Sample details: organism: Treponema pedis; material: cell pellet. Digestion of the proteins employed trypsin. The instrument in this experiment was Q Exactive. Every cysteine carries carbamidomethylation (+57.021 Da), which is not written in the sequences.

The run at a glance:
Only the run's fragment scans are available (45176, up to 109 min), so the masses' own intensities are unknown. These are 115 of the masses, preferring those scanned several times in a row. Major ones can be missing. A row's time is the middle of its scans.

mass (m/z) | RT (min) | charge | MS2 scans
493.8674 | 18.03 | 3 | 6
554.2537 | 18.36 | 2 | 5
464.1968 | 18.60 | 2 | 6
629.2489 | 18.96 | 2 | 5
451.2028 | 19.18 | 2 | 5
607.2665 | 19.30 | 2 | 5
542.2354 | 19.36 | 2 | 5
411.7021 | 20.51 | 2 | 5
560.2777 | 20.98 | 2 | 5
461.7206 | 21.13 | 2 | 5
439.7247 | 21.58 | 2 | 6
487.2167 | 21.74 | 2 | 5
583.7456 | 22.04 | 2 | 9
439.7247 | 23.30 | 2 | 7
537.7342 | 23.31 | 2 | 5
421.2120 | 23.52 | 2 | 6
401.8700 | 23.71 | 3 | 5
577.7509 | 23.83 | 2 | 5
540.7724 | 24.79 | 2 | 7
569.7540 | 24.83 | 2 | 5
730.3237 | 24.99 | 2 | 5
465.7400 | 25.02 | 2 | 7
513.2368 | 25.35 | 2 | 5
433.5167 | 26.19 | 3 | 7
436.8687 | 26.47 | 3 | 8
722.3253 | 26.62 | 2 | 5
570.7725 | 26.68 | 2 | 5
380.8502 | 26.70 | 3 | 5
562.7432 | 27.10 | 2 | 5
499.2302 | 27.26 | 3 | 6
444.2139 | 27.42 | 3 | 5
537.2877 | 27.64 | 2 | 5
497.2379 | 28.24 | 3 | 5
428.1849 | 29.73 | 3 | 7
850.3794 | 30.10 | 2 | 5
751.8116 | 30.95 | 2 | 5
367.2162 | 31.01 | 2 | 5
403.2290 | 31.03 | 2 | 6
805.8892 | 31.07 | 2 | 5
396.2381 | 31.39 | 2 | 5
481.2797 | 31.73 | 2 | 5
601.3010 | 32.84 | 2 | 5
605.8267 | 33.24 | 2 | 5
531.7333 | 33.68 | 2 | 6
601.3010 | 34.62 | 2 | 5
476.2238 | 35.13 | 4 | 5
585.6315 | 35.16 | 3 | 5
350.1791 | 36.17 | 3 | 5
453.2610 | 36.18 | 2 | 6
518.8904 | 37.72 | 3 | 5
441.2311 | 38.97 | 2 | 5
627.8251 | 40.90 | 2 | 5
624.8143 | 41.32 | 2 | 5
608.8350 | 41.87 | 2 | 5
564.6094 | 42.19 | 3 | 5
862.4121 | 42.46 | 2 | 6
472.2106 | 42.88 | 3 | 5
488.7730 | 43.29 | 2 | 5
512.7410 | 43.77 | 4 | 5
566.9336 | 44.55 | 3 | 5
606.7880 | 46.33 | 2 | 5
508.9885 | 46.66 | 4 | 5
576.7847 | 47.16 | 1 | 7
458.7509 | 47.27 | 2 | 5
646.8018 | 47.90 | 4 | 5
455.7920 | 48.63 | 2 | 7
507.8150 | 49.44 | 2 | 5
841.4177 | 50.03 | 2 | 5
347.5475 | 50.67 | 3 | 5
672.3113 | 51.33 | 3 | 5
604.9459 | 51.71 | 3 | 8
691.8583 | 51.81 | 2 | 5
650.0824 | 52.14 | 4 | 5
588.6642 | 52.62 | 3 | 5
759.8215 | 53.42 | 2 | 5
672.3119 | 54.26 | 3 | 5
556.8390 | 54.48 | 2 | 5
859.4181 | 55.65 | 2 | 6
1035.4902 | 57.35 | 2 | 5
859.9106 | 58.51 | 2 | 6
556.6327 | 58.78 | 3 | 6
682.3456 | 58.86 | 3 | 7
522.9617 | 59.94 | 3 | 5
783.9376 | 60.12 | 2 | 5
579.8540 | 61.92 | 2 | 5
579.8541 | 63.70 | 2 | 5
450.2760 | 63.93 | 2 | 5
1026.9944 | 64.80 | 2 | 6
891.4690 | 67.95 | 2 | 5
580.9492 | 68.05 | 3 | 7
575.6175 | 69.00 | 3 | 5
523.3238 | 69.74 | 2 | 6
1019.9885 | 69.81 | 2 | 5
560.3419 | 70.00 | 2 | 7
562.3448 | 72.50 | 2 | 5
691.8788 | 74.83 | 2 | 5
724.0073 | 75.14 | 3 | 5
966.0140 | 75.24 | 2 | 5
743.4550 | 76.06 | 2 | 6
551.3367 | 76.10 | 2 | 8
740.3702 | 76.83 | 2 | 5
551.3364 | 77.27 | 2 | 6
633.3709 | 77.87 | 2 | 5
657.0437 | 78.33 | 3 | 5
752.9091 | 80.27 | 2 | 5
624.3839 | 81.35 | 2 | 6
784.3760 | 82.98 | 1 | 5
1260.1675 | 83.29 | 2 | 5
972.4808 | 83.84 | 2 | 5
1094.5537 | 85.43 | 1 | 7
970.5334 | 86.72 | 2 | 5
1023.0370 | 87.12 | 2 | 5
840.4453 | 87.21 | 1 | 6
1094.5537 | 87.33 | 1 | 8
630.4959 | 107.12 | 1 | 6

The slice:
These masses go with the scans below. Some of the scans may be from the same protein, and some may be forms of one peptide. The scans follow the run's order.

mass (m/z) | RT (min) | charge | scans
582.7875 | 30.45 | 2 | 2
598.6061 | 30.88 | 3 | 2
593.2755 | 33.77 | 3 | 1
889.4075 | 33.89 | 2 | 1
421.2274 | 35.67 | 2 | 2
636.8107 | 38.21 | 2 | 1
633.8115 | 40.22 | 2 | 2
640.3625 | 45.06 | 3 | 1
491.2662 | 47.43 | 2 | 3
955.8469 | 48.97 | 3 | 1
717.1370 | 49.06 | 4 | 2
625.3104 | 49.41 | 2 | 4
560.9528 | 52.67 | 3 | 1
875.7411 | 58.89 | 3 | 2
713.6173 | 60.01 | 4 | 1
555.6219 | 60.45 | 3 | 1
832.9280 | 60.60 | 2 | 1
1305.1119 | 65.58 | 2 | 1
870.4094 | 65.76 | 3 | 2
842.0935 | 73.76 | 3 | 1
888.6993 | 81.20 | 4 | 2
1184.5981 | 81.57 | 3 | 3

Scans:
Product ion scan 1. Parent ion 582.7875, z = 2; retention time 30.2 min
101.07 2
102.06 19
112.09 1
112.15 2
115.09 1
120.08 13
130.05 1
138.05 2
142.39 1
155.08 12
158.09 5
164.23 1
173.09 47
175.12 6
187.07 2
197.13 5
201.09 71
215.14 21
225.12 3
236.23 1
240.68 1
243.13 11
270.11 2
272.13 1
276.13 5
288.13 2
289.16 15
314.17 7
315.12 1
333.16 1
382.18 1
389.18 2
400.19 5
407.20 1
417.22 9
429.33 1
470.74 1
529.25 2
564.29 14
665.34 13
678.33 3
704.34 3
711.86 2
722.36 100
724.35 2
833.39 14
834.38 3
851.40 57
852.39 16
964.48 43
Rank 1: AELEGTFQGGR
Conf.: 99%
Explained peaks:
101.07 2 imm Q
102.06 19 imm E
112.09 1 imm R-NH3
112.15 2 unassigned
115.09 1 unassigned
120.08 13 imm F
130.05 1 unassigned
138.05 2 unassigned
142.39 1 unassigned
155.08 12 unassigned
158.09 5 y1-NH3
164.23 1 unassigned
173.09 47 a2
175.12 6 y1
187.07 2 int(EG)
197.13 5 unassigned
201.09 71 b2
215.14 21 int(EL-CO)
225.12 3 int(EL-H2O)
236.23 1 unassigned
240.68 1 unassigned
243.13 11 int(EL)
270.11 2 unassigned
272.13 1 unassigned
276.13 5 int(FQ)
288.13 2 unassigned
289.16 15 y3
314.17 7 b3
315.12 1 unassigned
333.16 1 unassigned
382.18 1 unassigned
389.18 2 unassigned
400.19 5 y4-NH3
407.20 1 unassigned
417.22 9 y4
429.33 1 unassigned
470.74 1 unassigned
529.25 2 unassigned
564.29 14 y5
665.34 13 y6
678.33 3 unassigned
704.34 3 y7-H2O
711.86 2 unassigned
722.36 100 y7
724.35 2 unassigned
833.39 14 y8-H2O
834.38 3 y8-NH3
851.40 57 y8
852.39 16 unassigned
964.48 43 y9

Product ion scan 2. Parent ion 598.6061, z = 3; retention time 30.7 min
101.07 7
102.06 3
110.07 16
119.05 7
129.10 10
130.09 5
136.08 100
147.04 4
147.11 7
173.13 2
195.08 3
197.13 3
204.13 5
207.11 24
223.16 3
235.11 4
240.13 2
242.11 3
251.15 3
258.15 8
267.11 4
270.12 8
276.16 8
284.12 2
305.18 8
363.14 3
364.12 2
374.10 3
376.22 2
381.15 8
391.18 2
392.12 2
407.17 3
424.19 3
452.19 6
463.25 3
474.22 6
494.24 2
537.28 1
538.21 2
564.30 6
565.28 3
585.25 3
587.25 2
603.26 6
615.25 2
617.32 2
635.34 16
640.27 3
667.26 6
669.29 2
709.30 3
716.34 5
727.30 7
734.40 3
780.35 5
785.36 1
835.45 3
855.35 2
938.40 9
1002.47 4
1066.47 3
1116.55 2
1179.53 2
Rank 1: YANEHLGTQIEM[Oxidation]DEK
Conf.: 99%
Explained peaks:
101.07 7 imm Q
102.06 3 imm E
110.07 16 imm H
119.05 7 unassigned
129.10 10 y1-H2O
130.09 5 y1-NH3
136.08 100 imm Y
147.04 4 unassigned
147.11 7 y1
173.13 2 unassigned
195.08 3 unassigned
197.13 3 unassigned
204.13 5 unassigned
207.11 24 a2
223.16 3 int(HL-CO)
235.11 4 b2
240.13 2 unassigned
242.11 3 unassigned
251.15 3 int(HL)
258.15 8 y2-H2O
267.11 4 int(EH)
270.12 8 unassigned
276.16 8 y2
284.12 2 unassigned
305.18 8 unassigned
363.14 3 int(NEH-H2O)
364.12 2 unassigned
374.10 3 unassigned
376.22 2 unassigned
381.15 8 int(NEH)
391.18 2 y3
392.12 2 unassigned
407.17 3 unassigned
424.19 3 unassigned
452.19 6 int(ANEH)
463.25 3 unassigned
474.22 6 y4-CH4SO
494.24 2 int(NEHL)
537.28 1 unassigned
538.21 2 y4
564.30 6 unassigned
565.28 3 unassigned
585.25 3 unassigned
587.25 2 a5
603.26 6 y5-CH4SO
615.25 2 b5
617.32 2 unassigned
635.34 16 unassigned
640.27 3 unassigned
667.26 6 y5
669.29 2 unassigned
709.30 3 unassigned
716.34 5 y6-CH4SO
727.30 7 unassigned
734.40 3 unassigned
780.35 5 y6
785.36 1 b7
835.45 3 unassigned
855.35 2 unassigned
938.40 9 unassigned
1002.47 4 y9-CH4SO
1066.47 3 y9
1116.55 2 unassigned
1179.53 2 unassigned

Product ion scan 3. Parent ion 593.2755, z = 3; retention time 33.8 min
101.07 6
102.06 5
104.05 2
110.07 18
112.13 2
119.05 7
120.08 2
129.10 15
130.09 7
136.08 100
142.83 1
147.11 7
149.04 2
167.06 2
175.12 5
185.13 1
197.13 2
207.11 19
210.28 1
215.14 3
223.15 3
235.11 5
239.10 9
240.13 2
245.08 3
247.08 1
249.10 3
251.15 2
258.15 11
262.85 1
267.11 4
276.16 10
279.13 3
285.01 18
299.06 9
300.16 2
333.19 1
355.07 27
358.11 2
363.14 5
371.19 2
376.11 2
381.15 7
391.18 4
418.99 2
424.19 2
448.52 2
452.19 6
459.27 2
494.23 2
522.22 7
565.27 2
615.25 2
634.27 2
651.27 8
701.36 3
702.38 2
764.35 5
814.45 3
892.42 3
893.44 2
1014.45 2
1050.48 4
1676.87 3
Relative to scan 2, the neutral mass is about 15.99 Da lighter. Recurring here: that scan's b2, b5, y1, y2 and y3. Moved by the same mass: scan 2's y4 to 522.22, y5 to 651.27, y6 to 764.35, y9 to 1050.48.
Rank 1: YANEHLGTQIEMDEK
Conf.: 99%
Explained peaks:
101.07 6 imm Q
102.06 5 imm E
104.05 2 imm M
110.07 18 imm H
112.13 2 unassigned
119.05 7 unassigned
120.08 2 unassigned
129.10 15 y1-H2O
130.09 7 y1-NH3
136.08 100 imm Y
142.83 1 unassigned
147.11 7 y1
149.04 2 unassigned
167.06 2 unassigned
175.12 5 unassigned
185.13 1 unassigned
197.13 2 unassigned
207.11 19 a2
210.28 1 unassigned
215.14 3 unassigned
223.15 3 int(HL-CO)
235.11 5 b2
239.10 9 unassigned
240.13 2 unassigned
245.08 3 int(DE)
247.08 1 int(MD)
249.10 3 int(EH-H2O)
251.15 2 int(HL)
258.15 11 y2-H2O
262.85 1 unassigned
267.11 4 int(EH)
276.16 10 y2
279.13 3 unassigned
285.01 18 unassigned
299.06 9 unassigned
300.16 2 unassigned
333.19 1 unassigned
355.07 27 unassigned
358.11 2 unassigned
363.14 5 int(NEH-H2O)
371.19 2 unassigned
376.11 2 unassigned
381.15 7 int(NEH)
391.18 4 y3
418.99 2 unassigned
424.19 2 unassigned
448.52 2 unassigned
452.19 6 int(ANEH)
459.27 2 unassigned
494.23 2 int(NEHL)
522.22 7 y4
565.27 2 unassigned
615.25 2 b5
634.27 2 unassigned
651.27 8 y5
701.36 3 unassigned
702.38 2 unassigned
764.35 5 y6
814.45 3 unassigned
892.42 3 y7
893.44 2 unassigned
1014.45 2 b9
1050.48 4 y9
1676.87 3 unassigned
Likely interfering peptide: ADIAIQNGGGLR, 2+, precursor 592.82. Ions: y1 175.12, b3 300.16, b4 371.19, y5 459.27, y7 701.36, y8 814.45

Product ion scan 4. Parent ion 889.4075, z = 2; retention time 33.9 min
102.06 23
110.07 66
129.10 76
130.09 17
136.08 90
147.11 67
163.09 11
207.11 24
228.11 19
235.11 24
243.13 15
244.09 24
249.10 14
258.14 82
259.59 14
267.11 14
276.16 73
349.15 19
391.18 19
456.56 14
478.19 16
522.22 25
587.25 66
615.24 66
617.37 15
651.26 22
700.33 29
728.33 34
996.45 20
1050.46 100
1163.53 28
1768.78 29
Same neutral mass as scan 3, in a different charge state and at about the same time. Recurring here: scan 3's b2, b5, y1, y2, y3, y4, y5 and y9.
Rank 1: YANEHLGTQIEMDEK
Conf.: 99%
Explained peaks:
102.06 23 imm E
110.07 66 imm H
129.10 76 y1-H2O
130.09 17 y1-NH3
136.08 90 imm Y
147.11 67 y1
163.09 11 unassigned
207.11 24 a2
228.11 19 unassigned
235.11 24 b2
243.13 15 int(IE)
244.09 24 int(NE)
249.10 14 int(EH-H2O)
258.14 82 y2-H2O
259.59 14 unassigned
267.11 14 int(EH)
276.16 73 y2
349.15 19 b3
391.18 19 y3
456.56 14 unassigned
478.19 16 b4
522.22 25 y4
587.25 66 a5
615.24 66 b5
617.37 15 unassigned
651.26 22 y5
700.33 29 unassigned
728.33 34 b6
996.45 20 b9-H2O
1050.46 100 y9
1163.53 28 y10
1768.78 29 unassigned

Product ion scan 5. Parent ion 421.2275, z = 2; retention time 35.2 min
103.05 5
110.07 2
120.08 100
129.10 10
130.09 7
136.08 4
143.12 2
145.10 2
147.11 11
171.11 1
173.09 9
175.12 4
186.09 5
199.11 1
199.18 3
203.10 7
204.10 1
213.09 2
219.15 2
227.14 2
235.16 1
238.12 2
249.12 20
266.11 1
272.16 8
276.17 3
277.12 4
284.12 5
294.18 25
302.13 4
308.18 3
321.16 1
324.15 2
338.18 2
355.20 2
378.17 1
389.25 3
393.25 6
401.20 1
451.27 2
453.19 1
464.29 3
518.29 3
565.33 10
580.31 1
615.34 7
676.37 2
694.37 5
Rank 1: FETAVFK
Conf.: 99%
Explained peaks:
103.05 5 unassigned
110.07 2 unassigned
120.08 100 imm F
129.10 10 y1-H2O
130.09 7 y1-NH3
136.08 4 unassigned
143.12 2 int(AV-CO)
145.10 2 int(TA-CO)
147.11 11 y1
171.11 1 int(AV)
173.09 9 int(TA)
175.12 4 unassigned
186.09 5 unassigned
199.11 1 unassigned
199.18 3 unassigned
203.10 7 unassigned
204.10 1 unassigned
213.09 2 unassigned
219.15 2 unassigned
227.14 2 unassigned
235.16 1 unassigned
238.12 2 unassigned
249.12 20 a2
266.11 1 unassigned
272.16 8 int(TAV)
276.17 3 y2-H2O
277.12 4 b2
284.12 5 int(ETA-H2O)
294.18 25 y2
302.13 4 int(ETA)
308.18 3 unassigned
321.16 1 unassigned
324.15 2 unassigned
338.18 2 unassigned
355.20 2 unassigned
378.17 1 unassigned
389.25 3 unassigned
393.25 6 y3
401.20 1 int(ETAV)
451.27 2 unassigned
453.19 1 unassigned
464.29 3 y4
518.29 3 unassigned
565.33 10 y5
580.31 1 unassigned
615.34 7 unassigned
676.37 2 y6-H2O
694.37 5 y6

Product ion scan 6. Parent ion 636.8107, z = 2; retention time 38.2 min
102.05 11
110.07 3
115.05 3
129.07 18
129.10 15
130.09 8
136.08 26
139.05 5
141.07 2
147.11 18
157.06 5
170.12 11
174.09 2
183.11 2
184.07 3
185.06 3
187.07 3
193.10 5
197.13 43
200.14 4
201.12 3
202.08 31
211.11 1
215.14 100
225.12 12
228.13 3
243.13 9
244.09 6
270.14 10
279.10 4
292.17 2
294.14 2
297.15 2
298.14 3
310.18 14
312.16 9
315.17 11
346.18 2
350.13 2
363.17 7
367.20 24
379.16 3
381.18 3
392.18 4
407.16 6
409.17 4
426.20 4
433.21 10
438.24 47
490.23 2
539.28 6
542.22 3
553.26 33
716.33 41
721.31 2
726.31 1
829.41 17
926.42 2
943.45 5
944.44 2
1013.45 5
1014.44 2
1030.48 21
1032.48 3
Rank 1: EISNLYDAGYK
Conf.: 99%
Explained peaks:
102.05 11 a1
110.07 3 unassigned
115.05 3 unassigned
129.07 18 int(AG)
129.10 15 y1-H2O
130.09 8 y1-NH3
136.08 26 imm Y
139.05 5 unassigned
141.07 2 unassigned
147.11 18 y1
157.06 5 unassigned
170.12 11 unassigned
174.09 2 int(SN-CO)
183.11 2 int(IS-H2O)
184.07 3 int(SN-H2O)
185.06 3 unassigned
187.07 3 int(DA)
193.10 5 unassigned
197.13 43 unassigned
200.14 4 int(NL-CO)
201.12 3 int(IS)
202.08 31 int(SN)
211.11 1 unassigned
215.14 100 a2
225.12 12 b2-H2O
228.13 3 int(NL)
243.13 9 b2
244.09 6 int(DAG)
270.14 10 unassigned
279.10 4 int(YD)
292.17 2 y2-H2O
294.14 2 unassigned
297.15 2 int(ISN-H2O)
298.14 3 unassigned
310.18 14 y2
312.16 9 b3-H2O
315.17 11 int(ISN)
346.18 2 unassigned
350.13 2 int(YDA)
363.17 7 unassigned
367.20 24 y3
379.16 3 unassigned
381.18 3 unassigned
392.18 4 int(LYD)
407.16 6 int(YDAG)
409.17 4 unassigned
426.20 4 b4-H2O
433.21 10 unassigned
438.24 47 y4
490.23 2 unassigned
539.28 6 b5-H2O
542.22 3 unassigned
553.26 33 y5
716.33 41 y6
721.31 2 unassigned
726.31 1 unassigned
829.41 17 y7
926.42 2 y8-NH3
943.45 5 y8
944.44 2 unassigned
1013.45 5 y9-NH3
1014.44 2 unassigned
1030.48 21 y9
1032.48 3 unassigned

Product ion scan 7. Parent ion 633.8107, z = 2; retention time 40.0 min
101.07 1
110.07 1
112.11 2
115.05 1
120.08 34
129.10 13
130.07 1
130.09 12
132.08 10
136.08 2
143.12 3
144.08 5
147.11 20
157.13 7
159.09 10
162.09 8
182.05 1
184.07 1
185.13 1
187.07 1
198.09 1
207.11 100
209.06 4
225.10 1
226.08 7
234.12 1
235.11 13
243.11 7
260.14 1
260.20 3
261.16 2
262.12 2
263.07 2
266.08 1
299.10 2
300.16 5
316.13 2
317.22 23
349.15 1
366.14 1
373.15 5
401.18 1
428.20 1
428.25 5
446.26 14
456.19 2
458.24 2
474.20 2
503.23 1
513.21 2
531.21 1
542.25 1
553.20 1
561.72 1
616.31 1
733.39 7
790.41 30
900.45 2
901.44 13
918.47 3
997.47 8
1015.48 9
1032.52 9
Rank 1: SFNQGTWEGIK
Conf.: 99%
Explained peaks:
101.07 1 imm Q
110.07 1 unassigned
112.11 2 unassigned
115.05 1 unassigned
120.08 34 imm F
129.10 13 y1-H2O
130.07 1 unassigned
130.09 12 y1-NH3
132.08 10 unassigned
136.08 2 unassigned
143.12 3 unassigned
144.08 5 unassigned
147.11 20 y1
157.13 7 unassigned
159.09 10 imm W
162.09 8 unassigned
182.05 1 unassigned
184.07 1 unassigned
185.13 1 unassigned
187.07 1 int(EG)
198.09 1 unassigned
207.11 100 a2
209.06 4 unassigned
225.10 1 unassigned
226.08 7 unassigned
234.12 1 int(FN-CO)
235.11 13 b2
243.11 7 int(NQ)
260.14 1 unassigned
260.20 3 y2
261.16 2 unassigned
262.12 2 int(FN)
263.07 2 unassigned
266.08 1 unassigned
299.10 2 unassigned
300.16 5 int(EGI)
316.13 2 int(WE)
317.22 23 y3
349.15 1 b3
366.14 1 unassigned
373.15 5 int(WEG)
401.18 1 int(NQGT)
428.20 1 unassigned
428.25 5 y4-H2O
446.26 14 y4
456.19 2 unassigned
458.24 2 unassigned
474.20 2 int(GTWE)
503.23 1 unassigned
513.21 2 unassigned
531.21 1 unassigned
542.25 1 unassigned
553.20 1 unassigned
561.72 1 unassigned
616.31 1 unassigned
733.39 7 y6
790.41 30 y7
900.45 2 unassigned
901.44 13 y8-NH3
918.47 3 y8
997.47 8 unassigned
1015.48 9 y9-NH3
1032.52 9 y9

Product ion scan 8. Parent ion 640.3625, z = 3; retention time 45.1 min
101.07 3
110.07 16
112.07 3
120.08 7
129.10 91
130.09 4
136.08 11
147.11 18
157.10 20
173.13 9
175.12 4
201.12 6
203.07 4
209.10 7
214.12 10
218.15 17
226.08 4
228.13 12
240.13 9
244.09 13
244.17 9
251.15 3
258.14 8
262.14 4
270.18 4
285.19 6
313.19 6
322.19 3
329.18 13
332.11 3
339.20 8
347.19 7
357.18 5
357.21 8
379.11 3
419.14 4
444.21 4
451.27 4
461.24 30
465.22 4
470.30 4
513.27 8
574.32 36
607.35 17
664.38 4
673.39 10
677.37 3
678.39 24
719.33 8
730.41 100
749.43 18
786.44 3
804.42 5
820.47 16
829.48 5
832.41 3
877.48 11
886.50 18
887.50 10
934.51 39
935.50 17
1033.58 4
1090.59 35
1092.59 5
Rank 1: GVTVIHAAAGGVGVGVINEAK
Conf.: 99%
Explained peaks:
101.07 3 unassigned
110.07 16 imm H
112.07 3 unassigned
120.08 7 unassigned
129.10 91 a2
130.09 4 y1-NH3
136.08 11 unassigned
147.11 18 y1
157.10 20 b2
173.13 9 unassigned
175.12 4 unassigned
201.12 6 y2-NH3
203.07 4 unassigned
209.10 7 int(HA)
214.12 10 int(AAA)
218.15 17 y2
226.08 4 int(NE-H2O)
228.13 12 int(IN)
240.13 9 b3-H2O
244.09 13 int(NE)
244.17 9 unassigned
251.15 3 int(IH)
258.14 8 b3
262.14 4 unassigned
270.18 4 int(GVI)
285.19 6 unassigned
313.19 6 int(GVGV)
322.19 3 int(IHA)
329.18 13 y3-H2O
332.11 3 unassigned
339.20 8 b4-H2O
347.19 7 y3
357.18 5 int(INE)
357.21 8 b4
379.11 3 unassigned
419.14 4 unassigned
444.21 4 y4-NH3
451.27 4 int(TVIH)
461.24 30 y4
465.22 4 unassigned
470.30 4 b5
513.27 8 unassigned
574.32 36 y5
607.35 17 b6
664.38 4 b16-H2O^2+
673.39 10 y6
677.37 3 unassigned
678.39 24 b7
719.33 8 unassigned
730.41 100 y7
749.43 18 b8
786.44 3 unassigned
804.42 5 unassigned
820.47 16 b9
829.48 5 y8
832.41 3 unassigned
877.48 11 b10
886.50 18 y9
887.50 10 unassigned
934.51 39 b11
935.50 17 unassigned
1033.58 4 b12
1090.59 35 b13
1092.59 5 unassigned

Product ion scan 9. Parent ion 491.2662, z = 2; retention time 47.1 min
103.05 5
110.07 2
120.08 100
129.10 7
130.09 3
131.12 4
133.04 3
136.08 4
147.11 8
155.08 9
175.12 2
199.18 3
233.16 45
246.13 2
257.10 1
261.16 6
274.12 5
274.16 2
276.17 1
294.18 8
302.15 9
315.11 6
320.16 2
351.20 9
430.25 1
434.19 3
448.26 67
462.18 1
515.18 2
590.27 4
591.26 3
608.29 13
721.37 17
Rank 1: FIICPGFK
Conf.: 99%
Explained peaks:
103.05 5 unassigned
110.07 2 unassigned
120.08 100 imm F
129.10 7 y1-H2O
130.09 3 y1-NH3
131.12 4 unassigned
133.04 3 imm C(cam)
136.08 4 unassigned
147.11 8 y1
155.08 9 int(PG)
175.12 2 unassigned
199.18 3 unassigned
233.16 45 a2
246.13 2 int(IC-CO)
257.10 1 unassigned
261.16 6 b2
274.12 5 int(IC)
274.16 2 unassigned
276.17 1 y2-H2O
294.18 8 y2
302.15 9 int(PGF)
315.11 6 int(CPG)
320.16 2 unassigned
351.20 9 y3
430.25 1 y4-H2O
434.19 3 unassigned
448.26 67 y4
462.18 1 int(CPGF)
515.18 2 unassigned
590.27 4 unassigned
591.26 3 y5-NH3
608.29 13 y5
721.37 17 y6

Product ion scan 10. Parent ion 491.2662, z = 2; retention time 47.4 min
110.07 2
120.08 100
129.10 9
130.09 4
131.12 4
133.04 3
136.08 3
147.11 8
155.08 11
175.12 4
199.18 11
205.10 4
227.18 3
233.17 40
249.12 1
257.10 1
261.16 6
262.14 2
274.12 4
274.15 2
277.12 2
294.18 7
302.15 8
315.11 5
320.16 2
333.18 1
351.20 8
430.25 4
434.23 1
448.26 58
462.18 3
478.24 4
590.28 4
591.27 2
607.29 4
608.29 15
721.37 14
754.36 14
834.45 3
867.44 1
Same precursor as scan 9 and at about the same time. The peaks in common include that scan's b2, y1, y2, y3, y4, y5 and y6.
Rank 1: FIICPGFK
Conf.: 99%
Explained peaks:
110.07 2 unassigned
120.08 100 imm F
129.10 9 y1-H2O
130.09 4 y1-NH3
131.12 4 unassigned
133.04 3 imm C(cam)
136.08 3 unassigned
147.11 8 y1
155.08 11 int(PG)
175.12 4 unassigned
199.18 11 int(II-CO)
205.10 4 unassigned
227.18 3 int(II)
233.17 40 a2
249.12 1 unassigned
257.10 1 unassigned
261.16 6 b2
262.14 2 unassigned
274.12 4 int(IC)
274.15 2 unassigned
277.12 2 unassigned
294.18 7 y2
302.15 8 int(PGF)
315.11 5 int(CPG)
320.16 2 unassigned
333.18 1 unassigned
351.20 8 y3
430.25 4 y4-H2O
434.23 1 unassigned
448.26 58 y4
462.18 3 int(CPGF)
478.24 4 unassigned
590.28 4 unassigned
591.27 2 unassigned
607.29 4 unassigned
608.29 15 y5
721.37 14 y6
754.36 14 unassigned
834.45 3 y7
867.44 1 unassigned

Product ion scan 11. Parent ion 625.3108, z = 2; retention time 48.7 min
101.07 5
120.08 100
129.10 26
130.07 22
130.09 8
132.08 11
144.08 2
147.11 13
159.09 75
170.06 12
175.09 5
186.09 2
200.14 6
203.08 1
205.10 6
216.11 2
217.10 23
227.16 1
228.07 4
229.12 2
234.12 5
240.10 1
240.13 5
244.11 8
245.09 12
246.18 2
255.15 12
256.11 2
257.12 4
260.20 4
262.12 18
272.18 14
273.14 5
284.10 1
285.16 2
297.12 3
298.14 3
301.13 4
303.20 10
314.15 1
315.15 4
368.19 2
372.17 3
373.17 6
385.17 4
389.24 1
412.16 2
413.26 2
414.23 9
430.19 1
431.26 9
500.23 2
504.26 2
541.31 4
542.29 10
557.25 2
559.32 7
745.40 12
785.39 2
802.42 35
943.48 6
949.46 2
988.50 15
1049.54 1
Rank 1: FNWGWQQGVK
Conf.: 99%
Explained peaks:
101.07 5 unassigned
120.08 100 imm F
129.10 26 y1-H2O
130.07 22 unassigned
130.09 8 y1-NH3
132.08 11 unassigned
144.08 2 unassigned
147.11 13 y1
159.09 75 imm W
170.06 12 unassigned
175.09 5 unassigned
186.09 2 int(QG)
200.14 6 unassigned
203.08 1 unassigned
205.10 6 unassigned
216.11 2 unassigned
217.10 23 unassigned
227.16 1 unassigned
228.07 4 unassigned
229.12 2 unassigned
234.12 5 a2
240.10 1 unassigned
240.13 5 unassigned
244.11 8 b2-H2O
245.09 12 b2-NH3
246.18 2 y2
255.15 12 unassigned
256.11 2 unassigned
257.12 4 int(QQ)
260.20 4 unassigned
262.12 18 b2
272.18 14 unassigned
273.14 5 int(NW-CO)
284.10 1 unassigned
285.16 2 int(QGV)
297.12 3 unassigned
298.14 3 unassigned
301.13 4 int(NW)
303.20 10 y3
314.15 1 int(QQG)
315.15 4 int(WQ)
368.19 2 unassigned
372.17 3 int(GWQ)
373.17 6 unassigned
385.17 4 unassigned
389.24 1 unassigned
412.16 2 unassigned
413.26 2 unassigned
414.23 9 y4-NH3
430.19 1 b3-H2O
431.26 9 y4
500.23 2 int(GWQQ)
504.26 2 unassigned
541.31 4 unassigned
542.29 10 y5-NH3
557.25 2 unassigned
559.32 7 y5
745.40 12 y6
785.39 2 y7-NH3
802.42 35 y7
943.48 6 unassigned
949.46 2 unassigned
988.50 15 y8
1049.54 1 unassigned

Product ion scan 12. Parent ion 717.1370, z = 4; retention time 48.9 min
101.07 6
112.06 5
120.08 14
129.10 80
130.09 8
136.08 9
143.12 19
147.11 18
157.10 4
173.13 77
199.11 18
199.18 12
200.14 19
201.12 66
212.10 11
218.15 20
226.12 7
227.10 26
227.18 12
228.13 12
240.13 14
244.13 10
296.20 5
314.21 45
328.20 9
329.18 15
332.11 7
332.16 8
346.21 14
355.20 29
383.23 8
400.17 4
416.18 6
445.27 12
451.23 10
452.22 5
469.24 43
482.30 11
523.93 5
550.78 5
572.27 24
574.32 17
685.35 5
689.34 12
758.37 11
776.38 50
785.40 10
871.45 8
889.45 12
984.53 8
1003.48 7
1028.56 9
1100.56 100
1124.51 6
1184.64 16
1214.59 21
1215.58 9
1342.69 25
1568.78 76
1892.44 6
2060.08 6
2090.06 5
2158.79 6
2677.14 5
Rank 1: SLLLSVKDDGVGIPEKNPNLSDEVQAK
Conf.: 99%
Explained peaks:
101.07 6 imm Q
112.06 5 unassigned
120.08 14 unassigned
129.10 80 y1-H2O
130.09 8 y1-NH3
136.08 9 unassigned
143.12 19 unassigned
147.11 18 y1
157.10 4 int(GV)
173.13 77 a2
199.11 18 int(PE-CO)
199.18 12 int(LL-CO)
200.14 19 y2-H2O
201.12 66 b2
212.10 11 int(NP)
218.15 20 y2
226.12 7 unassigned
227.10 26 int(PE)
227.18 12 int(LL)
228.13 12 int(NL)
240.13 14 unassigned
244.13 10 int(KD)
296.20 5 b3-H2O
314.21 45 b3
328.20 9 y3-H2O
329.18 15 y3-NH3
332.11 7 int(SDE)
332.16 8 unassigned
346.21 14 y3
355.20 29 int(PEK)
383.23 8 unassigned
400.17 4 unassigned
416.18 6 unassigned
445.27 12 y4
451.23 10 unassigned
452.22 5 unassigned
469.24 43 int(PEKN)
482.30 11 unassigned
523.93 5 unassigned
550.78 5 y10^2+
572.27 24 unassigned
574.32 17 y5
685.35 5 unassigned
689.34 12 y6
758.37 11 y7-H2O
776.38 50 y7
785.40 10 unassigned
871.45 8 y8-H2O
889.45 12 y8
984.53 8 unassigned
1003.48 7 unassigned
1028.56 9 b10
1100.56 100 y10
1124.51 6 unassigned
1184.64 16 b12
1214.59 21 y11
1215.58 9 unassigned
1342.69 25 y12
1568.78 76 y14
1892.44 6 unassigned
2060.08 6 unassigned
2090.06 5 unassigned
2158.79 6 unassigned
2677.14 5 unassigned

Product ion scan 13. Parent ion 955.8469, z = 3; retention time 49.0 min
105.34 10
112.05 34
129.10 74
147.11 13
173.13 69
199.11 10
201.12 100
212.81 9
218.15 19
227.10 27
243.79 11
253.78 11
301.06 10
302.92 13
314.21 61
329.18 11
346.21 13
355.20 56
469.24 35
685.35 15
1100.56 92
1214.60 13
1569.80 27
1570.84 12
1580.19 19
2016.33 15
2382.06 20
Same neutral mass as scan 12, at another charge and at about the same time. The peaks in common include that scan's b2, b3, y1, y2, y3, y10 and y11.
Rank 1: SLLLSVKDDGVGIPEKNPNLSDEVQAK
Conf.: 90%
Explained peaks:
105.34 10 unassigned
112.05 34 unassigned
129.10 74 y1-H2O
147.11 13 y1
173.13 69 a2
199.11 10 int(PE-CO)
201.12 100 b2
212.81 9 unassigned
218.15 19 y2
227.10 27 int(PE)
243.79 11 unassigned
253.78 11 unassigned
301.06 10 unassigned
302.92 13 unassigned
314.21 61 b3
329.18 11 y3-NH3
346.21 13 y3
355.20 56 int(PEK)
469.24 35 int(PEKN)
685.35 15 unassigned
1100.56 92 y10
1214.60 13 y11
1569.80 27 unassigned
1570.84 12 unassigned
1580.19 19 unassigned
2016.33 15 unassigned
2382.06 20 unassigned

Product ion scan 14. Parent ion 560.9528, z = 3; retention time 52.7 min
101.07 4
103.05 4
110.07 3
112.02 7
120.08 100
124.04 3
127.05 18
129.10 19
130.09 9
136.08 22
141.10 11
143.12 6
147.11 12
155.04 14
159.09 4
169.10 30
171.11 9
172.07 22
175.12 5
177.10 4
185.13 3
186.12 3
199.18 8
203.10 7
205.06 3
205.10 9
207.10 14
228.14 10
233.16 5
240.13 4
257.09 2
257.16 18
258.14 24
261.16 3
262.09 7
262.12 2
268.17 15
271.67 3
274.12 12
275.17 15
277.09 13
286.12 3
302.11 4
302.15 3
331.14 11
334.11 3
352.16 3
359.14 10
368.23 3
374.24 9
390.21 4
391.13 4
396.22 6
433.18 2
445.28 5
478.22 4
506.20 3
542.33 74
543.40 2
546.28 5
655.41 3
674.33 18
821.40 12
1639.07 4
Rank 1: GNFGFIGGM[Oxidation]EIPAVQK
Conf.: 90%
Explained peaks:
101.07 4 imm Q
103.05 4 unassigned
110.07 3 unassigned
112.02 7 unassigned
120.08 100 imm F
124.04 3 unassigned
127.05 18 unassigned
129.10 19 y1-H2O
130.09 9 y1-NH3
136.08 22 unassigned
141.10 11 int(PA-CO)
143.12 6 int(IG-CO)
147.11 12 y1
155.04 14 b2-NH3
159.09 4 unassigned
169.10 30 int(PA)
171.11 9 int(IG)
172.07 22 b2
175.12 5 unassigned
177.10 4 int(FG-CO)
185.13 3 unassigned
186.12 3 unassigned
199.18 8 unassigned
203.10 7 unassigned
205.06 3 int(GM[Oxidation])
205.10 9 int(FG)
207.10 14 unassigned
228.14 10 int(VQ)
233.16 5 int(FI-CO)
240.13 4 unassigned
257.09 2 unassigned
257.16 18 y2-H2O
258.14 24 y2-NH3
261.16 3 int(FI)
262.09 7 int(GGM[Oxidation])
262.12 2 unassigned
268.17 15 int(PAV)
271.67 3 y5^2+
274.12 12 unassigned
275.17 15 y2
277.09 13 int(M[Oxidation]E)
286.12 3 unassigned
302.11 4 b3-NH3
302.15 3 unassigned
331.14 11 unassigned
334.11 3 int(GM[Oxidation]E)
352.16 3 int(FGF)
359.14 10 b4-NH3
368.23 3 unassigned
374.24 9 y3
390.21 4 unassigned
391.13 4 int(GGM[Oxidation]E)
396.22 6 int(PAVQ)
433.18 2 unassigned
445.28 5 y4
478.22 4 unassigned
506.20 3 b5-NH3
542.33 74 y5
543.40 2 unassigned
546.28 5 unassigned
655.41 3 y6
674.33 18 unassigned
821.40 12 unassigned
1639.07 4 unassigned

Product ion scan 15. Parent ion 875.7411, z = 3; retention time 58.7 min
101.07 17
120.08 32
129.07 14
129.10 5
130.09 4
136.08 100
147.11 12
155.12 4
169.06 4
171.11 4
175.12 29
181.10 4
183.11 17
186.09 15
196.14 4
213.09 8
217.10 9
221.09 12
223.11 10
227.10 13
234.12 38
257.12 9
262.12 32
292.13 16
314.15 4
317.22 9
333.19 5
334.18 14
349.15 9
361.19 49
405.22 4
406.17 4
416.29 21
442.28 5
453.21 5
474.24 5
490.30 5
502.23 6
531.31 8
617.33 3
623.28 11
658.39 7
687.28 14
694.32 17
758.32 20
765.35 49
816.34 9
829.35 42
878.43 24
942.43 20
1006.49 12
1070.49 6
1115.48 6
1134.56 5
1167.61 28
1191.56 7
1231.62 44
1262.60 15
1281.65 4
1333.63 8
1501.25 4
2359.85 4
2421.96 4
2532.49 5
Rank 1: NFVYQGGFSDIAAGQQIAASM[Oxidation]YDR
Conf.: 90%
Explained peaks:
101.07 17 imm Q
120.08 32 imm F
129.07 14 int(AG)
129.10 5 unassigned
130.09 4 unassigned
136.08 100 imm Y
147.11 12 unassigned
155.12 4 unassigned
169.06 4 unassigned
171.11 4 unassigned
175.12 29 y1
181.10 4 unassigned
183.11 17 unassigned
186.09 15 int(QG)
196.14 4 unassigned
213.09 8 unassigned
217.10 9 unassigned
221.09 12 unassigned
223.11 10 unassigned
227.10 13 unassigned
234.12 38 a2
257.12 9 int(QQ)
262.12 32 b2
292.13 16 int(YQ)
314.15 4 int(GQQ)
317.22 9 unassigned
333.19 5 a3
334.18 14 unassigned
349.15 9 int(YQG)
361.19 49 b3
405.22 4 unassigned
406.17 4 y7-H2O^2+
416.29 21 unassigned
442.28 5 unassigned
453.21 5 y3
474.24 5 unassigned
490.30 5 unassigned
502.23 6 unassigned
531.31 8 unassigned
617.33 3 unassigned
623.28 11 y5-CH4SO
658.39 7 unassigned
687.28 14 y5
694.32 17 y6-CH4SO
758.32 20 y6
765.35 49 y7-CH4SO
816.34 9 unassigned
829.35 42 y7
878.43 24 y8-CH4SO
942.43 20 y8
1006.49 12 unassigned
1070.49 6 y9
1115.48 6 b10
1134.56 5 unassigned
1167.61 28 unassigned
1191.56 7 unassigned
1231.62 44 unassigned
1262.60 15 unassigned
1281.65 4 unassigned
1333.63 8 unassigned
1501.25 4 unassigned
2359.85 4 unassigned
2421.96 4 unassigned
2532.49 5 unassigned
Likely interfering peptide: IGYANPDLM[Oxidation]DLDVGIK, 2+, precursor 875.44. Ions: y1 147.11, b2 171.11, y3 317.22, b3 334.18, b4 405.22, y4 416.29, y5 531.31, y10 1134.56, y11 1231.62

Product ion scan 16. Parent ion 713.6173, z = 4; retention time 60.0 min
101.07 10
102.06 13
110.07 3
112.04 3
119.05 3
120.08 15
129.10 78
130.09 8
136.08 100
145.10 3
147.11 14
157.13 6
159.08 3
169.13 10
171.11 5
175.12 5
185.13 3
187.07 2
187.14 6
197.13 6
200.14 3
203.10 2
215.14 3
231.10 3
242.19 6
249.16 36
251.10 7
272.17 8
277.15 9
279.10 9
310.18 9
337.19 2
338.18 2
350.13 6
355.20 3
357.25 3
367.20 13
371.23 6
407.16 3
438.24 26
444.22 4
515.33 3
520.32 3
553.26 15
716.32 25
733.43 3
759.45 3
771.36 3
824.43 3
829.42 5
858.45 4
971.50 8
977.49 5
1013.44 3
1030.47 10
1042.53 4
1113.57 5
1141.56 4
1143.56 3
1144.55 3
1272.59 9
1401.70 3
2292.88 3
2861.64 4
Against scan 6, this peptide measures about 1578.83 Da heavier. Recurring here: scan 6's y1, y2, y3, y4, y5, y6, y7 and y9.
Rank 1: YLKPVGTTEADYIKEISNLYDAGYK
Conf.: 90%
Explained peaks:
101.07 10 unassigned
102.06 13 imm E
110.07 3 unassigned
112.04 3 unassigned
119.05 3 unassigned
120.08 15 unassigned
129.10 78 y1-H2O
130.09 8 y1-NH3
136.08 100 imm Y
145.10 3 unassigned
147.11 14 y1
157.13 6 unassigned
159.08 3 int(GT)
169.13 10 int(PV-CO)
171.11 5 unassigned
175.12 5 unassigned
185.13 3 unassigned
187.07 2 int(AD)
187.14 6 unassigned
197.13 6 int(PV)
200.14 3 unassigned
203.10 2 int(TT)
215.14 3 unassigned
231.10 3 int(TE)
242.19 6 int(LK)
249.16 36 a2
251.10 7 int(DY-CO)
272.17 8 unassigned
277.15 9 b2
279.10 9 int(DY)
310.18 9 y2
337.19 2 unassigned
338.18 2 unassigned
350.13 6 int(ADY)
355.20 3 int(PVGT)
357.25 3 unassigned
367.20 13 y3
371.23 6 int(IKE)
407.16 3 int(YDAG)
438.24 26 y4
444.22 4 unassigned
515.33 3 unassigned
520.32 3 unassigned
553.26 15 y5
716.32 25 y6
733.43 3 unassigned
759.45 3 b7
771.36 3 unassigned
824.43 3 unassigned
829.42 5 y7
858.45 4 unassigned
971.50 8 unassigned
977.49 5 unassigned
1013.44 3 y9-NH3
1030.47 10 y9
1042.53 4 unassigned
1113.57 5 unassigned
1141.56 4 unassigned
1143.56 3 y10
1144.55 3 unassigned
1272.59 9 unassigned
1401.70 3 unassigned
2292.88 3 unassigned
2861.64 4 unassigned

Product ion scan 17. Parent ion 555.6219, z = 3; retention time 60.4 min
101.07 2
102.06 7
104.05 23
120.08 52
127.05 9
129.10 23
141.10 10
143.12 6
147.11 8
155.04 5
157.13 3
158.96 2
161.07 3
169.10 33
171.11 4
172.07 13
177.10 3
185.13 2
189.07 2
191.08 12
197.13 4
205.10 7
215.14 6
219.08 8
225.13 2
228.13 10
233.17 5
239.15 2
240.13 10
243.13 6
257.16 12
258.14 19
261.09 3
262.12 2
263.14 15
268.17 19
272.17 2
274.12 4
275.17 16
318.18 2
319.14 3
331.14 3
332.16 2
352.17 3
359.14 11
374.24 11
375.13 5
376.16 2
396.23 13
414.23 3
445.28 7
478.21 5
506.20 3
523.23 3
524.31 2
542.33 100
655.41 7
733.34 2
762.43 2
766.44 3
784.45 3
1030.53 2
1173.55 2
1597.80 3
Compared with scan 14, this peptide measures about 15.99 Da lighter. The peaks in common include that scan's b2, y1, y2, y3, y4, y5 and y6.
Rank 1: GNFGFIGGMEIPAVQK
Conf.: 99%
Explained peaks:
101.07 2 imm Q
102.06 7 imm E
104.05 23 imm M
120.08 52 imm F
127.05 9 unassigned
129.10 23 y1-H2O
141.10 10 int(PA-CO)
143.12 6 int(IG-CO)
147.11 8 y1
155.04 5 b2-NH3
157.13 3 unassigned
158.96 2 unassigned
161.07 3 int(GM-CO)
169.10 33 int(PA)
171.11 4 int(IG)
172.07 13 b2
177.10 3 int(FG-CO)
185.13 2 unassigned
189.07 2 int(GM)
191.08 12 unassigned
197.13 4 unassigned
205.10 7 int(FG)
215.14 6 int(EI-CO)
219.08 8 unassigned
225.13 2 unassigned
228.13 10 int(VQ)
233.17 5 unassigned
239.15 2 unassigned
240.13 10 unassigned
243.13 6 int(EI)
257.16 12 y2-H2O
258.14 19 y2-NH3
261.09 3 int(ME)
262.12 2 int(NF)
263.14 15 unassigned
268.17 19 int(PAV)
272.17 2 unassigned
274.12 4 unassigned
275.17 16 y2
318.18 2 int(GFI)
319.14 3 b3
331.14 3 unassigned
332.16 2 unassigned
352.17 3 int(FGF)
359.14 11 b4-NH3
374.24 11 y3
375.13 5 int(GGME)
376.16 2 b4
396.23 13 int(PAVQ)
414.23 3 unassigned
445.28 7 y4
478.21 5 unassigned
506.20 3 b5-NH3
523.23 3 b5
524.31 2 unassigned
542.33 100 y5
655.41 7 y6
733.34 2 b8-NH3
762.43 2 unassigned
766.44 3 y7-H2O
784.45 3 y7
1030.53 2 unassigned
1173.55 2 unassigned
1597.80 3 unassigned

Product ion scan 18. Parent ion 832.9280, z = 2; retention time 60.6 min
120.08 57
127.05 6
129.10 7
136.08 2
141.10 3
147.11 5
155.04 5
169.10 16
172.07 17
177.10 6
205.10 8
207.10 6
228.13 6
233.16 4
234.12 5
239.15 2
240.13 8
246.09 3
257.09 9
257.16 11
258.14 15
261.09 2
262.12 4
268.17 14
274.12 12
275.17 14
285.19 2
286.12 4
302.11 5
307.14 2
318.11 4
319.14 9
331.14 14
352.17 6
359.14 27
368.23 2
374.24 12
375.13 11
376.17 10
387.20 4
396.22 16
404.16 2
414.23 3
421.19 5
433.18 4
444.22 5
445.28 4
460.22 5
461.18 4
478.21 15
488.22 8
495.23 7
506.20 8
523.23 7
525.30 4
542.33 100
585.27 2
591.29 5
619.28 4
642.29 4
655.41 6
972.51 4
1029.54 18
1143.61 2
Same neutral mass as scan 17, at another charge and at about the same time. Shared peaks include scan 17's b4, b5, y1, y2, y3, y4, y5 and y6.
Rank 1: GNFGFIGGMEIPAVQK
Conf.: 99%
Explained peaks:
120.08 57 imm F
127.05 6 unassigned
129.10 7 y1-H2O
136.08 2 unassigned
141.10 3 int(PA-CO)
147.11 5 y1
155.04 5 b2-NH3
169.10 16 int(PA)
172.07 17 b2
177.10 6 int(FG-CO)
205.10 8 int(FG)
207.10 6 unassigned
228.13 6 int(VQ)
233.16 4 unassigned
234.12 5 int(NF-CO)
239.15 2 unassigned
240.13 8 unassigned
246.09 3 int(GGM)
257.09 9 unassigned
257.16 11 y2-H2O
258.14 15 y2-NH3
261.09 2 int(ME)
262.12 4 int(NF)
268.17 14 int(PAV)
274.12 12 unassigned
275.17 14 y2
285.19 2 unassigned
286.12 4 unassigned
302.11 5 b3-NH3
307.14 2 unassigned
318.11 4 int(GME)
319.14 9 b3
331.14 14 unassigned
352.17 6 int(FGF)
359.14 27 b4-NH3
368.23 2 unassigned
374.24 12 y3
375.13 11 int(GGME)
376.17 10 b4
387.20 4 unassigned
396.22 16 int(PAVQ)
404.16 2 unassigned
414.23 3 unassigned
421.19 5 unassigned
433.18 4 unassigned
444.22 5 unassigned
445.28 4 y4
460.22 5 unassigned
461.18 4 unassigned
478.21 15 unassigned
488.22 8 unassigned
495.23 7 a5
506.20 8 b5-NH3
523.23 7 b5
525.30 4 y5-NH3
542.33 100 y5
585.27 2 unassigned
591.29 5 unassigned
619.28 4 b6-NH3
642.29 4 unassigned
655.41 6 y6
972.51 4 y9
1029.54 18 y10
1143.61 2 unassigned

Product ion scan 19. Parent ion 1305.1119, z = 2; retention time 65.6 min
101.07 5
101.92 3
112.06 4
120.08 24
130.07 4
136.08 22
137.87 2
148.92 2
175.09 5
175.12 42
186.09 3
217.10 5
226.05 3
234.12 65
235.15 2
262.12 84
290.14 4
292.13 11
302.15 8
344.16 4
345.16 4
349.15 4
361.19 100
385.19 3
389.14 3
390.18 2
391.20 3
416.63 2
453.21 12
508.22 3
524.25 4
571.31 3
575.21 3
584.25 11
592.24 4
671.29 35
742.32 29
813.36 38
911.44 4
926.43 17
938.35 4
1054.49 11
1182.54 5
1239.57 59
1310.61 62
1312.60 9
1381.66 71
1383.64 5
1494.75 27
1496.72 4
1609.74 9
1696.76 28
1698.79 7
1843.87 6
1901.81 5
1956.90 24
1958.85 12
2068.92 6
Compared with scan 15, this peptide measures about 15.99 Da lighter. Shared peaks include that scan's b2, b3, y1 and y3. Moved by the same mass: that scan's y5 to 671.29, y6 to 742.32, y7 to 813.36, y8 to 926.43, y9 to 1054.49.
Rank 1: NFVYQGGFSDIAAGQQIAASMYDR
Conf.: 99%
Explained peaks:
101.07 5 imm Q
101.92 3 unassigned
112.06 4 unassigned
120.08 24 imm F
130.07 4 unassigned
136.08 22 imm Y
137.87 2 unassigned
148.92 2 unassigned
175.09 5 unassigned
175.12 42 y1
186.09 3 int(QG)
217.10 5 unassigned
226.05 3 unassigned
234.12 65 a2
235.15 2 unassigned
262.12 84 b2
290.14 4 y2
292.13 11 int(YQ)
302.15 8 unassigned
344.16 4 b3-NH3
345.16 4 unassigned
349.15 4 int(YQG)
361.19 100 b3
385.19 3 unassigned
389.14 3 unassigned
390.18 2 unassigned
391.20 3 int(VYQ)
416.63 2 unassigned
453.21 12 y3
508.22 3 unassigned
524.25 4 b4
571.31 3 unassigned
575.21 3 unassigned
584.25 11 y4
592.24 4 unassigned
671.29 35 y5
742.32 29 y6
813.36 38 y7
911.44 4 unassigned
926.43 17 y8
938.35 4 unassigned
1054.49 11 y9
1182.54 5 y10
1239.57 59 y11
1310.61 62 y12
1312.60 9 unassigned
1381.66 71 y13
1383.64 5 unassigned
1494.75 27 y14
1496.72 4 unassigned
1609.74 9 y15
1696.76 28 y16
1698.79 7 unassigned
1843.87 6 y17
1901.81 5 unassigned
1956.90 24 unassigned
1958.85 12 unassigned
2068.92 6 y20-NH3

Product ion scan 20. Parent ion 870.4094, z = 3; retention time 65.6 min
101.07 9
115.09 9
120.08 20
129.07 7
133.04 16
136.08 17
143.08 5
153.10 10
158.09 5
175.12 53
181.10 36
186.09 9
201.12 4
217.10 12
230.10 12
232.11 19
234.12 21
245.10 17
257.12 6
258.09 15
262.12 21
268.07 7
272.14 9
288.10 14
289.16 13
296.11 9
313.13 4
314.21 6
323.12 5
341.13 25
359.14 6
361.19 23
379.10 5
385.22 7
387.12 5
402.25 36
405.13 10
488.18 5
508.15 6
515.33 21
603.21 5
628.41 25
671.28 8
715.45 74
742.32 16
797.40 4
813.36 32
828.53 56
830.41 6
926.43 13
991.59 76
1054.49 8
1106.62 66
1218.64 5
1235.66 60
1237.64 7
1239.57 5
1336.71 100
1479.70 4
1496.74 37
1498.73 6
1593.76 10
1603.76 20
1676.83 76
The same neutral mass as scan 19, at another charge and at about the same time. Recurring here: that scan's b3, y1, y5, y6, y7, y8, y9 and y11.
Rank 1: NFVYQGGFSDIAAGQQIAASMYDR
Conf.: 90%
Explained peaks:
101.07 9 imm Q
115.09 9 unassigned
120.08 20 imm F
129.07 7 unassigned
133.04 16 unassigned
136.08 17 imm Y
143.08 5 unassigned
153.10 10 unassigned
158.09 5 y1-NH3
175.12 53 y1
181.10 36 unassigned
186.09 9 unassigned
201.12 4 unassigned
217.10 12 unassigned
230.10 12 unassigned
232.11 19 unassigned
234.12 21 a2
245.10 17 b2-NH3
257.12 6 int(AGQ)
258.09 15 unassigned
262.12 21 b2
268.07 7 unassigned
272.14 9 y2-H2O
288.10 14 unassigned
289.16 13 unassigned
296.11 9 unassigned
313.13 4 unassigned
314.21 6 unassigned
323.12 5 unassigned
341.13 25 unassigned
359.14 6 unassigned
361.19 23 b3
379.10 5 unassigned
385.22 7 unassigned
387.12 5 unassigned
402.25 36 unassigned
405.13 10 unassigned
488.18 5 unassigned
508.15 6 unassigned
515.33 21 unassigned
603.21 5 unassigned
628.41 25 unassigned
671.28 8 y5
715.45 74 unassigned
742.32 16 y6
797.40 4 unassigned
813.36 32 y7
828.53 56 unassigned
830.41 6 unassigned
926.43 13 y8
991.59 76 unassigned
1054.49 8 y9
1106.62 66 unassigned
1218.64 5 unassigned
1235.66 60 unassigned
1237.64 7 unassigned
1239.57 5 y11
1336.71 100 unassigned
1479.70 4 unassigned
1496.74 37 unassigned
1498.73 6 unassigned
1593.76 10 unassigned
1603.76 20 unassigned
1676.83 76 unassigned
Likely interfering peptide: M[Oxidation]PCTEDYLSLILNR, 2+, precursor 870.92. Ions: y2 289.16, y3 402.25, b3 405.13, y4 515.33, y5 628.41, y6 715.45, y7 828.53, y8 991.59, y9 1106.62, y10 1235.66, y11 1336.71, y12 1496.74

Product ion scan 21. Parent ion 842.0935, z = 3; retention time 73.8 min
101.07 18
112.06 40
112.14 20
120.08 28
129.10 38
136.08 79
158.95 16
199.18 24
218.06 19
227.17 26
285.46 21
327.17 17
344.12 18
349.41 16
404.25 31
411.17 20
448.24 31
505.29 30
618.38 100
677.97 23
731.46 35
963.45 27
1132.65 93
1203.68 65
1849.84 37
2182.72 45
Rank 1: GCDVDQYAEGIIAGGSSIILTSAVK
Conf.: 90%
Explained peaks:
101.07 18 imm Q
112.06 40 unassigned
112.14 20 unassigned
120.08 28 unassigned
129.10 38 y1-H2O
136.08 79 imm Y
158.95 16 unassigned
199.18 24 int(II-CO)
218.06 19 b2
227.17 26 int(II)
285.46 21 unassigned
327.17 17 unassigned
344.12 18 unassigned
349.41 16 unassigned
404.25 31 y4
411.17 20 unassigned
448.24 31 unassigned
505.29 30 y5
618.38 100 y6
677.97 23 unassigned
731.46 35 y7
963.45 27 unassigned
1132.65 93 y12
1203.68 65 y13
1849.84 37 unassigned
2182.72 45 unassigned

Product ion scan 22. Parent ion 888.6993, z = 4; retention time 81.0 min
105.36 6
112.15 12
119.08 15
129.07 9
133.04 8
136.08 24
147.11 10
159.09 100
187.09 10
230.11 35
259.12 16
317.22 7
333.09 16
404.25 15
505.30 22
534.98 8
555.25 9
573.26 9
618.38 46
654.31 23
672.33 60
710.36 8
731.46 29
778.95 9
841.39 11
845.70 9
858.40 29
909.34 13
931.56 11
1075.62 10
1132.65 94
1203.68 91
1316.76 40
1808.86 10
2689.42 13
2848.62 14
Against scan 21, this peptide measures about 1027.51 Da heavier. Recurring here: that scan's y4, y5, y6, y7, y12 and y13.
Rank 1: TQAGSQVWVAGCDVDQYAEGIIAGGSSIILTSAVK
Conf.: 90%
Explained peaks:
105.36 6 unassigned
112.15 12 unassigned
119.08 15 unassigned
129.07 9 int(AG)
133.04 8 imm C(cam)
136.08 24 imm Y
147.11 10 y1
159.09 100 imm W
187.09 10 unassigned
230.11 35 b2
259.12 16 unassigned
317.22 7 y3
333.09 16 int(GCD)
404.25 15 y4
505.30 22 y5
534.98 8 unassigned
555.25 9 b6-H2O
573.26 9 b6
618.38 46 y6
654.31 23 b7-H2O
672.33 60 b7
710.36 8 unassigned
731.46 29 y7
778.95 9 unassigned
841.39 11 b8-NH3
845.70 9 unassigned
858.40 29 b8
909.34 13 unassigned
931.56 11 unassigned
1075.62 10 y11
1132.65 94 y12
1203.68 91 y13
1316.76 40 y14
1808.86 10 unassigned
2689.42 13 unassigned
2848.62 14 unassigned

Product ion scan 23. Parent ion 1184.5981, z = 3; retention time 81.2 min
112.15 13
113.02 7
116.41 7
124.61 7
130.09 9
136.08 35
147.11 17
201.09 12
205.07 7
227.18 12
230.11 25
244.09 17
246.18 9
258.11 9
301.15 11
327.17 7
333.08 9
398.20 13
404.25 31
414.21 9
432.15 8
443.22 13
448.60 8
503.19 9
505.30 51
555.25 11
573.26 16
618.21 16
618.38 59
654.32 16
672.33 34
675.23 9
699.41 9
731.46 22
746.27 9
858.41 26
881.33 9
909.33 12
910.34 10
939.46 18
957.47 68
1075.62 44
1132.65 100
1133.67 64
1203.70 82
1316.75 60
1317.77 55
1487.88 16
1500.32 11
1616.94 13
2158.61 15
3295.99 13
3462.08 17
Same neutral mass as scan 22, at another charge and at about the same time. Shared peaks include scan 22's y1, y4, y5, y6, y7, y11, y12 and y13.
Rank 1: TQAGSQVWVAGCDVDQYAEGIIAGGSSIILTSAVK
Conf.: 90%
Explained peaks:
112.15 13 unassigned
113.02 7 unassigned
116.41 7 unassigned
124.61 7 unassigned
130.09 9 y1-NH3
136.08 35 imm Y
147.11 17 y1
201.09 12 int(AE)
205.07 7 unassigned
227.18 12 int(II)
230.11 25 b2
244.09 17 int(DQ)
246.18 9 y2
258.11 9 int(AEG)
301.15 11 b3
327.17 7 unassigned
333.08 9 int(GCD)
398.20 13 unassigned
404.25 31 y4
414.21 9 int(QVW)
432.15 8 int(GCDV)
443.22 13 unassigned
448.60 8 unassigned
503.19 9 unassigned
505.30 51 y5
555.25 11 b6-H2O
573.26 16 b6
618.21 16 unassigned
618.38 59 y6
654.32 16 b7-H2O
672.33 34 b7
675.23 9 unassigned
699.41 9 unassigned
731.46 22 y7
746.27 9 unassigned
858.41 26 b8
881.33 9 unassigned
909.33 12 unassigned
910.34 10 unassigned
939.46 18 b9-H2O
957.47 68 b9
1075.62 44 y11
1132.65 100 y12
1133.67 64 unassigned
1203.70 82 y13
1316.75 60 unassigned
1317.77 55 unassigned
1487.88 16 unassigned
1500.32 11 unassigned
1616.94 13 unassigned
2158.61 15 unassigned
3295.99 13 unassigned
3462.08 17 unassigned

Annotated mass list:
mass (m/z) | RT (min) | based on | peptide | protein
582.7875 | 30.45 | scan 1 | AELEGTFQGGR | Membrane lipoprotein TmpC (S6A3W3)
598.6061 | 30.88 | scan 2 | YANEHLGTQIEM[Oxidation]DEK | Membrane lipoprotein TmpC (S6A3W3)
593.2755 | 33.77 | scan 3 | YANEHLGTQIEMDEK | Membrane lipoprotein TmpC (S6A3W3)
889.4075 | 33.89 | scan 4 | YANEHLGTQIEMDEK | Membrane lipoprotein TmpC (S6A3W3)
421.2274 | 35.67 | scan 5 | FETAVFK | Membrane lipoprotein TmpC (S6A3W3)
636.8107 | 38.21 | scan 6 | EISNLYDAGYK | Membrane lipoprotein TmpC (S6A3W3)
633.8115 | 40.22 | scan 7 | SFNQGTWEGIK | Membrane lipoprotein TmpC (S6A3W3)
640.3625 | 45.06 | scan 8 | GVTVIHAAAGGVGVGVINEAK | Membrane lipoprotein TmpC (S6A3W3)
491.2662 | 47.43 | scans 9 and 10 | FIICPGFK | Membrane lipoprotein TmpC (S6A3W3)
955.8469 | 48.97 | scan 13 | SLLLSVKDDGVGIPEKNPNLSDEVQAK | Membrane lipoprotein TmpC (S6A3W3)
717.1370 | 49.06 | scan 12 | SLLLSVKDDGVGIPEKNPNLSDEVQAK | Membrane lipoprotein TmpC (S6A3W3)
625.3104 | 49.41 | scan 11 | FNWGWQQGVK | Membrane lipoprotein TmpC (S6A3W3)
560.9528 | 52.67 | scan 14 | GNFGFIGGM[Oxidation]EIPAVQK | Membrane lipoprotein TmpC (S6A3W3)
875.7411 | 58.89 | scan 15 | NFVYQGGFSDIAAGQQIAASM[Oxidation]YDR | Membrane lipoprotein TmpC (S6A3W3)
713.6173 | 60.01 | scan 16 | YLKPVGTTEADYIKEISNLYDAGYK | Membrane lipoprotein TmpC (S6A3W3)
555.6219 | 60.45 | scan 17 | GNFGFIGGMEIPAVQK | Membrane lipoprotein TmpC (S6A3W3)
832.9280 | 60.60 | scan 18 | GNFGFIGGMEIPAVQK | Membrane lipoprotein TmpC (S6A3W3)
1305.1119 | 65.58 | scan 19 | NFVYQGGFSDIAAGQQIAASMYDR | Membrane lipoprotein TmpC (S6A3W3)
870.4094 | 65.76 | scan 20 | NFVYQGGFSDIAAGQQIAASMYDR | Membrane lipoprotein TmpC (S6A3W3)
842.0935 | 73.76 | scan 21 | GCDVDQYAEGIIAGGSSIILTSAVK | Membrane lipoprotein TmpC (S6A3W3)
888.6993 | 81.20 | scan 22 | TQAGSQVWVAGCDVDQYAEGIIAGGSSIILTSAVK | Membrane lipoprotein TmpC (S6A3W3)
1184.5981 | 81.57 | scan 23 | TQAGSQVWVAGCDVDQYAEGIIAGGSSIILTSAVK | Membrane lipoprotein TmpC (S6A3W3)

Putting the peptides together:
- Scans 1, 2, 3, 4, 5, 6, 7, 8, 9, 10, 11, 12, 13, 14, 15, 16, 17, 18, 19, 20, 21, 22 and 23: 14 peptides of Membrane lipoprotein TmpC (TPE_1411, S6A3W3, Treponema pedis). These scans cover residues 45-55, 67-106, 162-247, 250-284 and 296-333 of its 357 residues.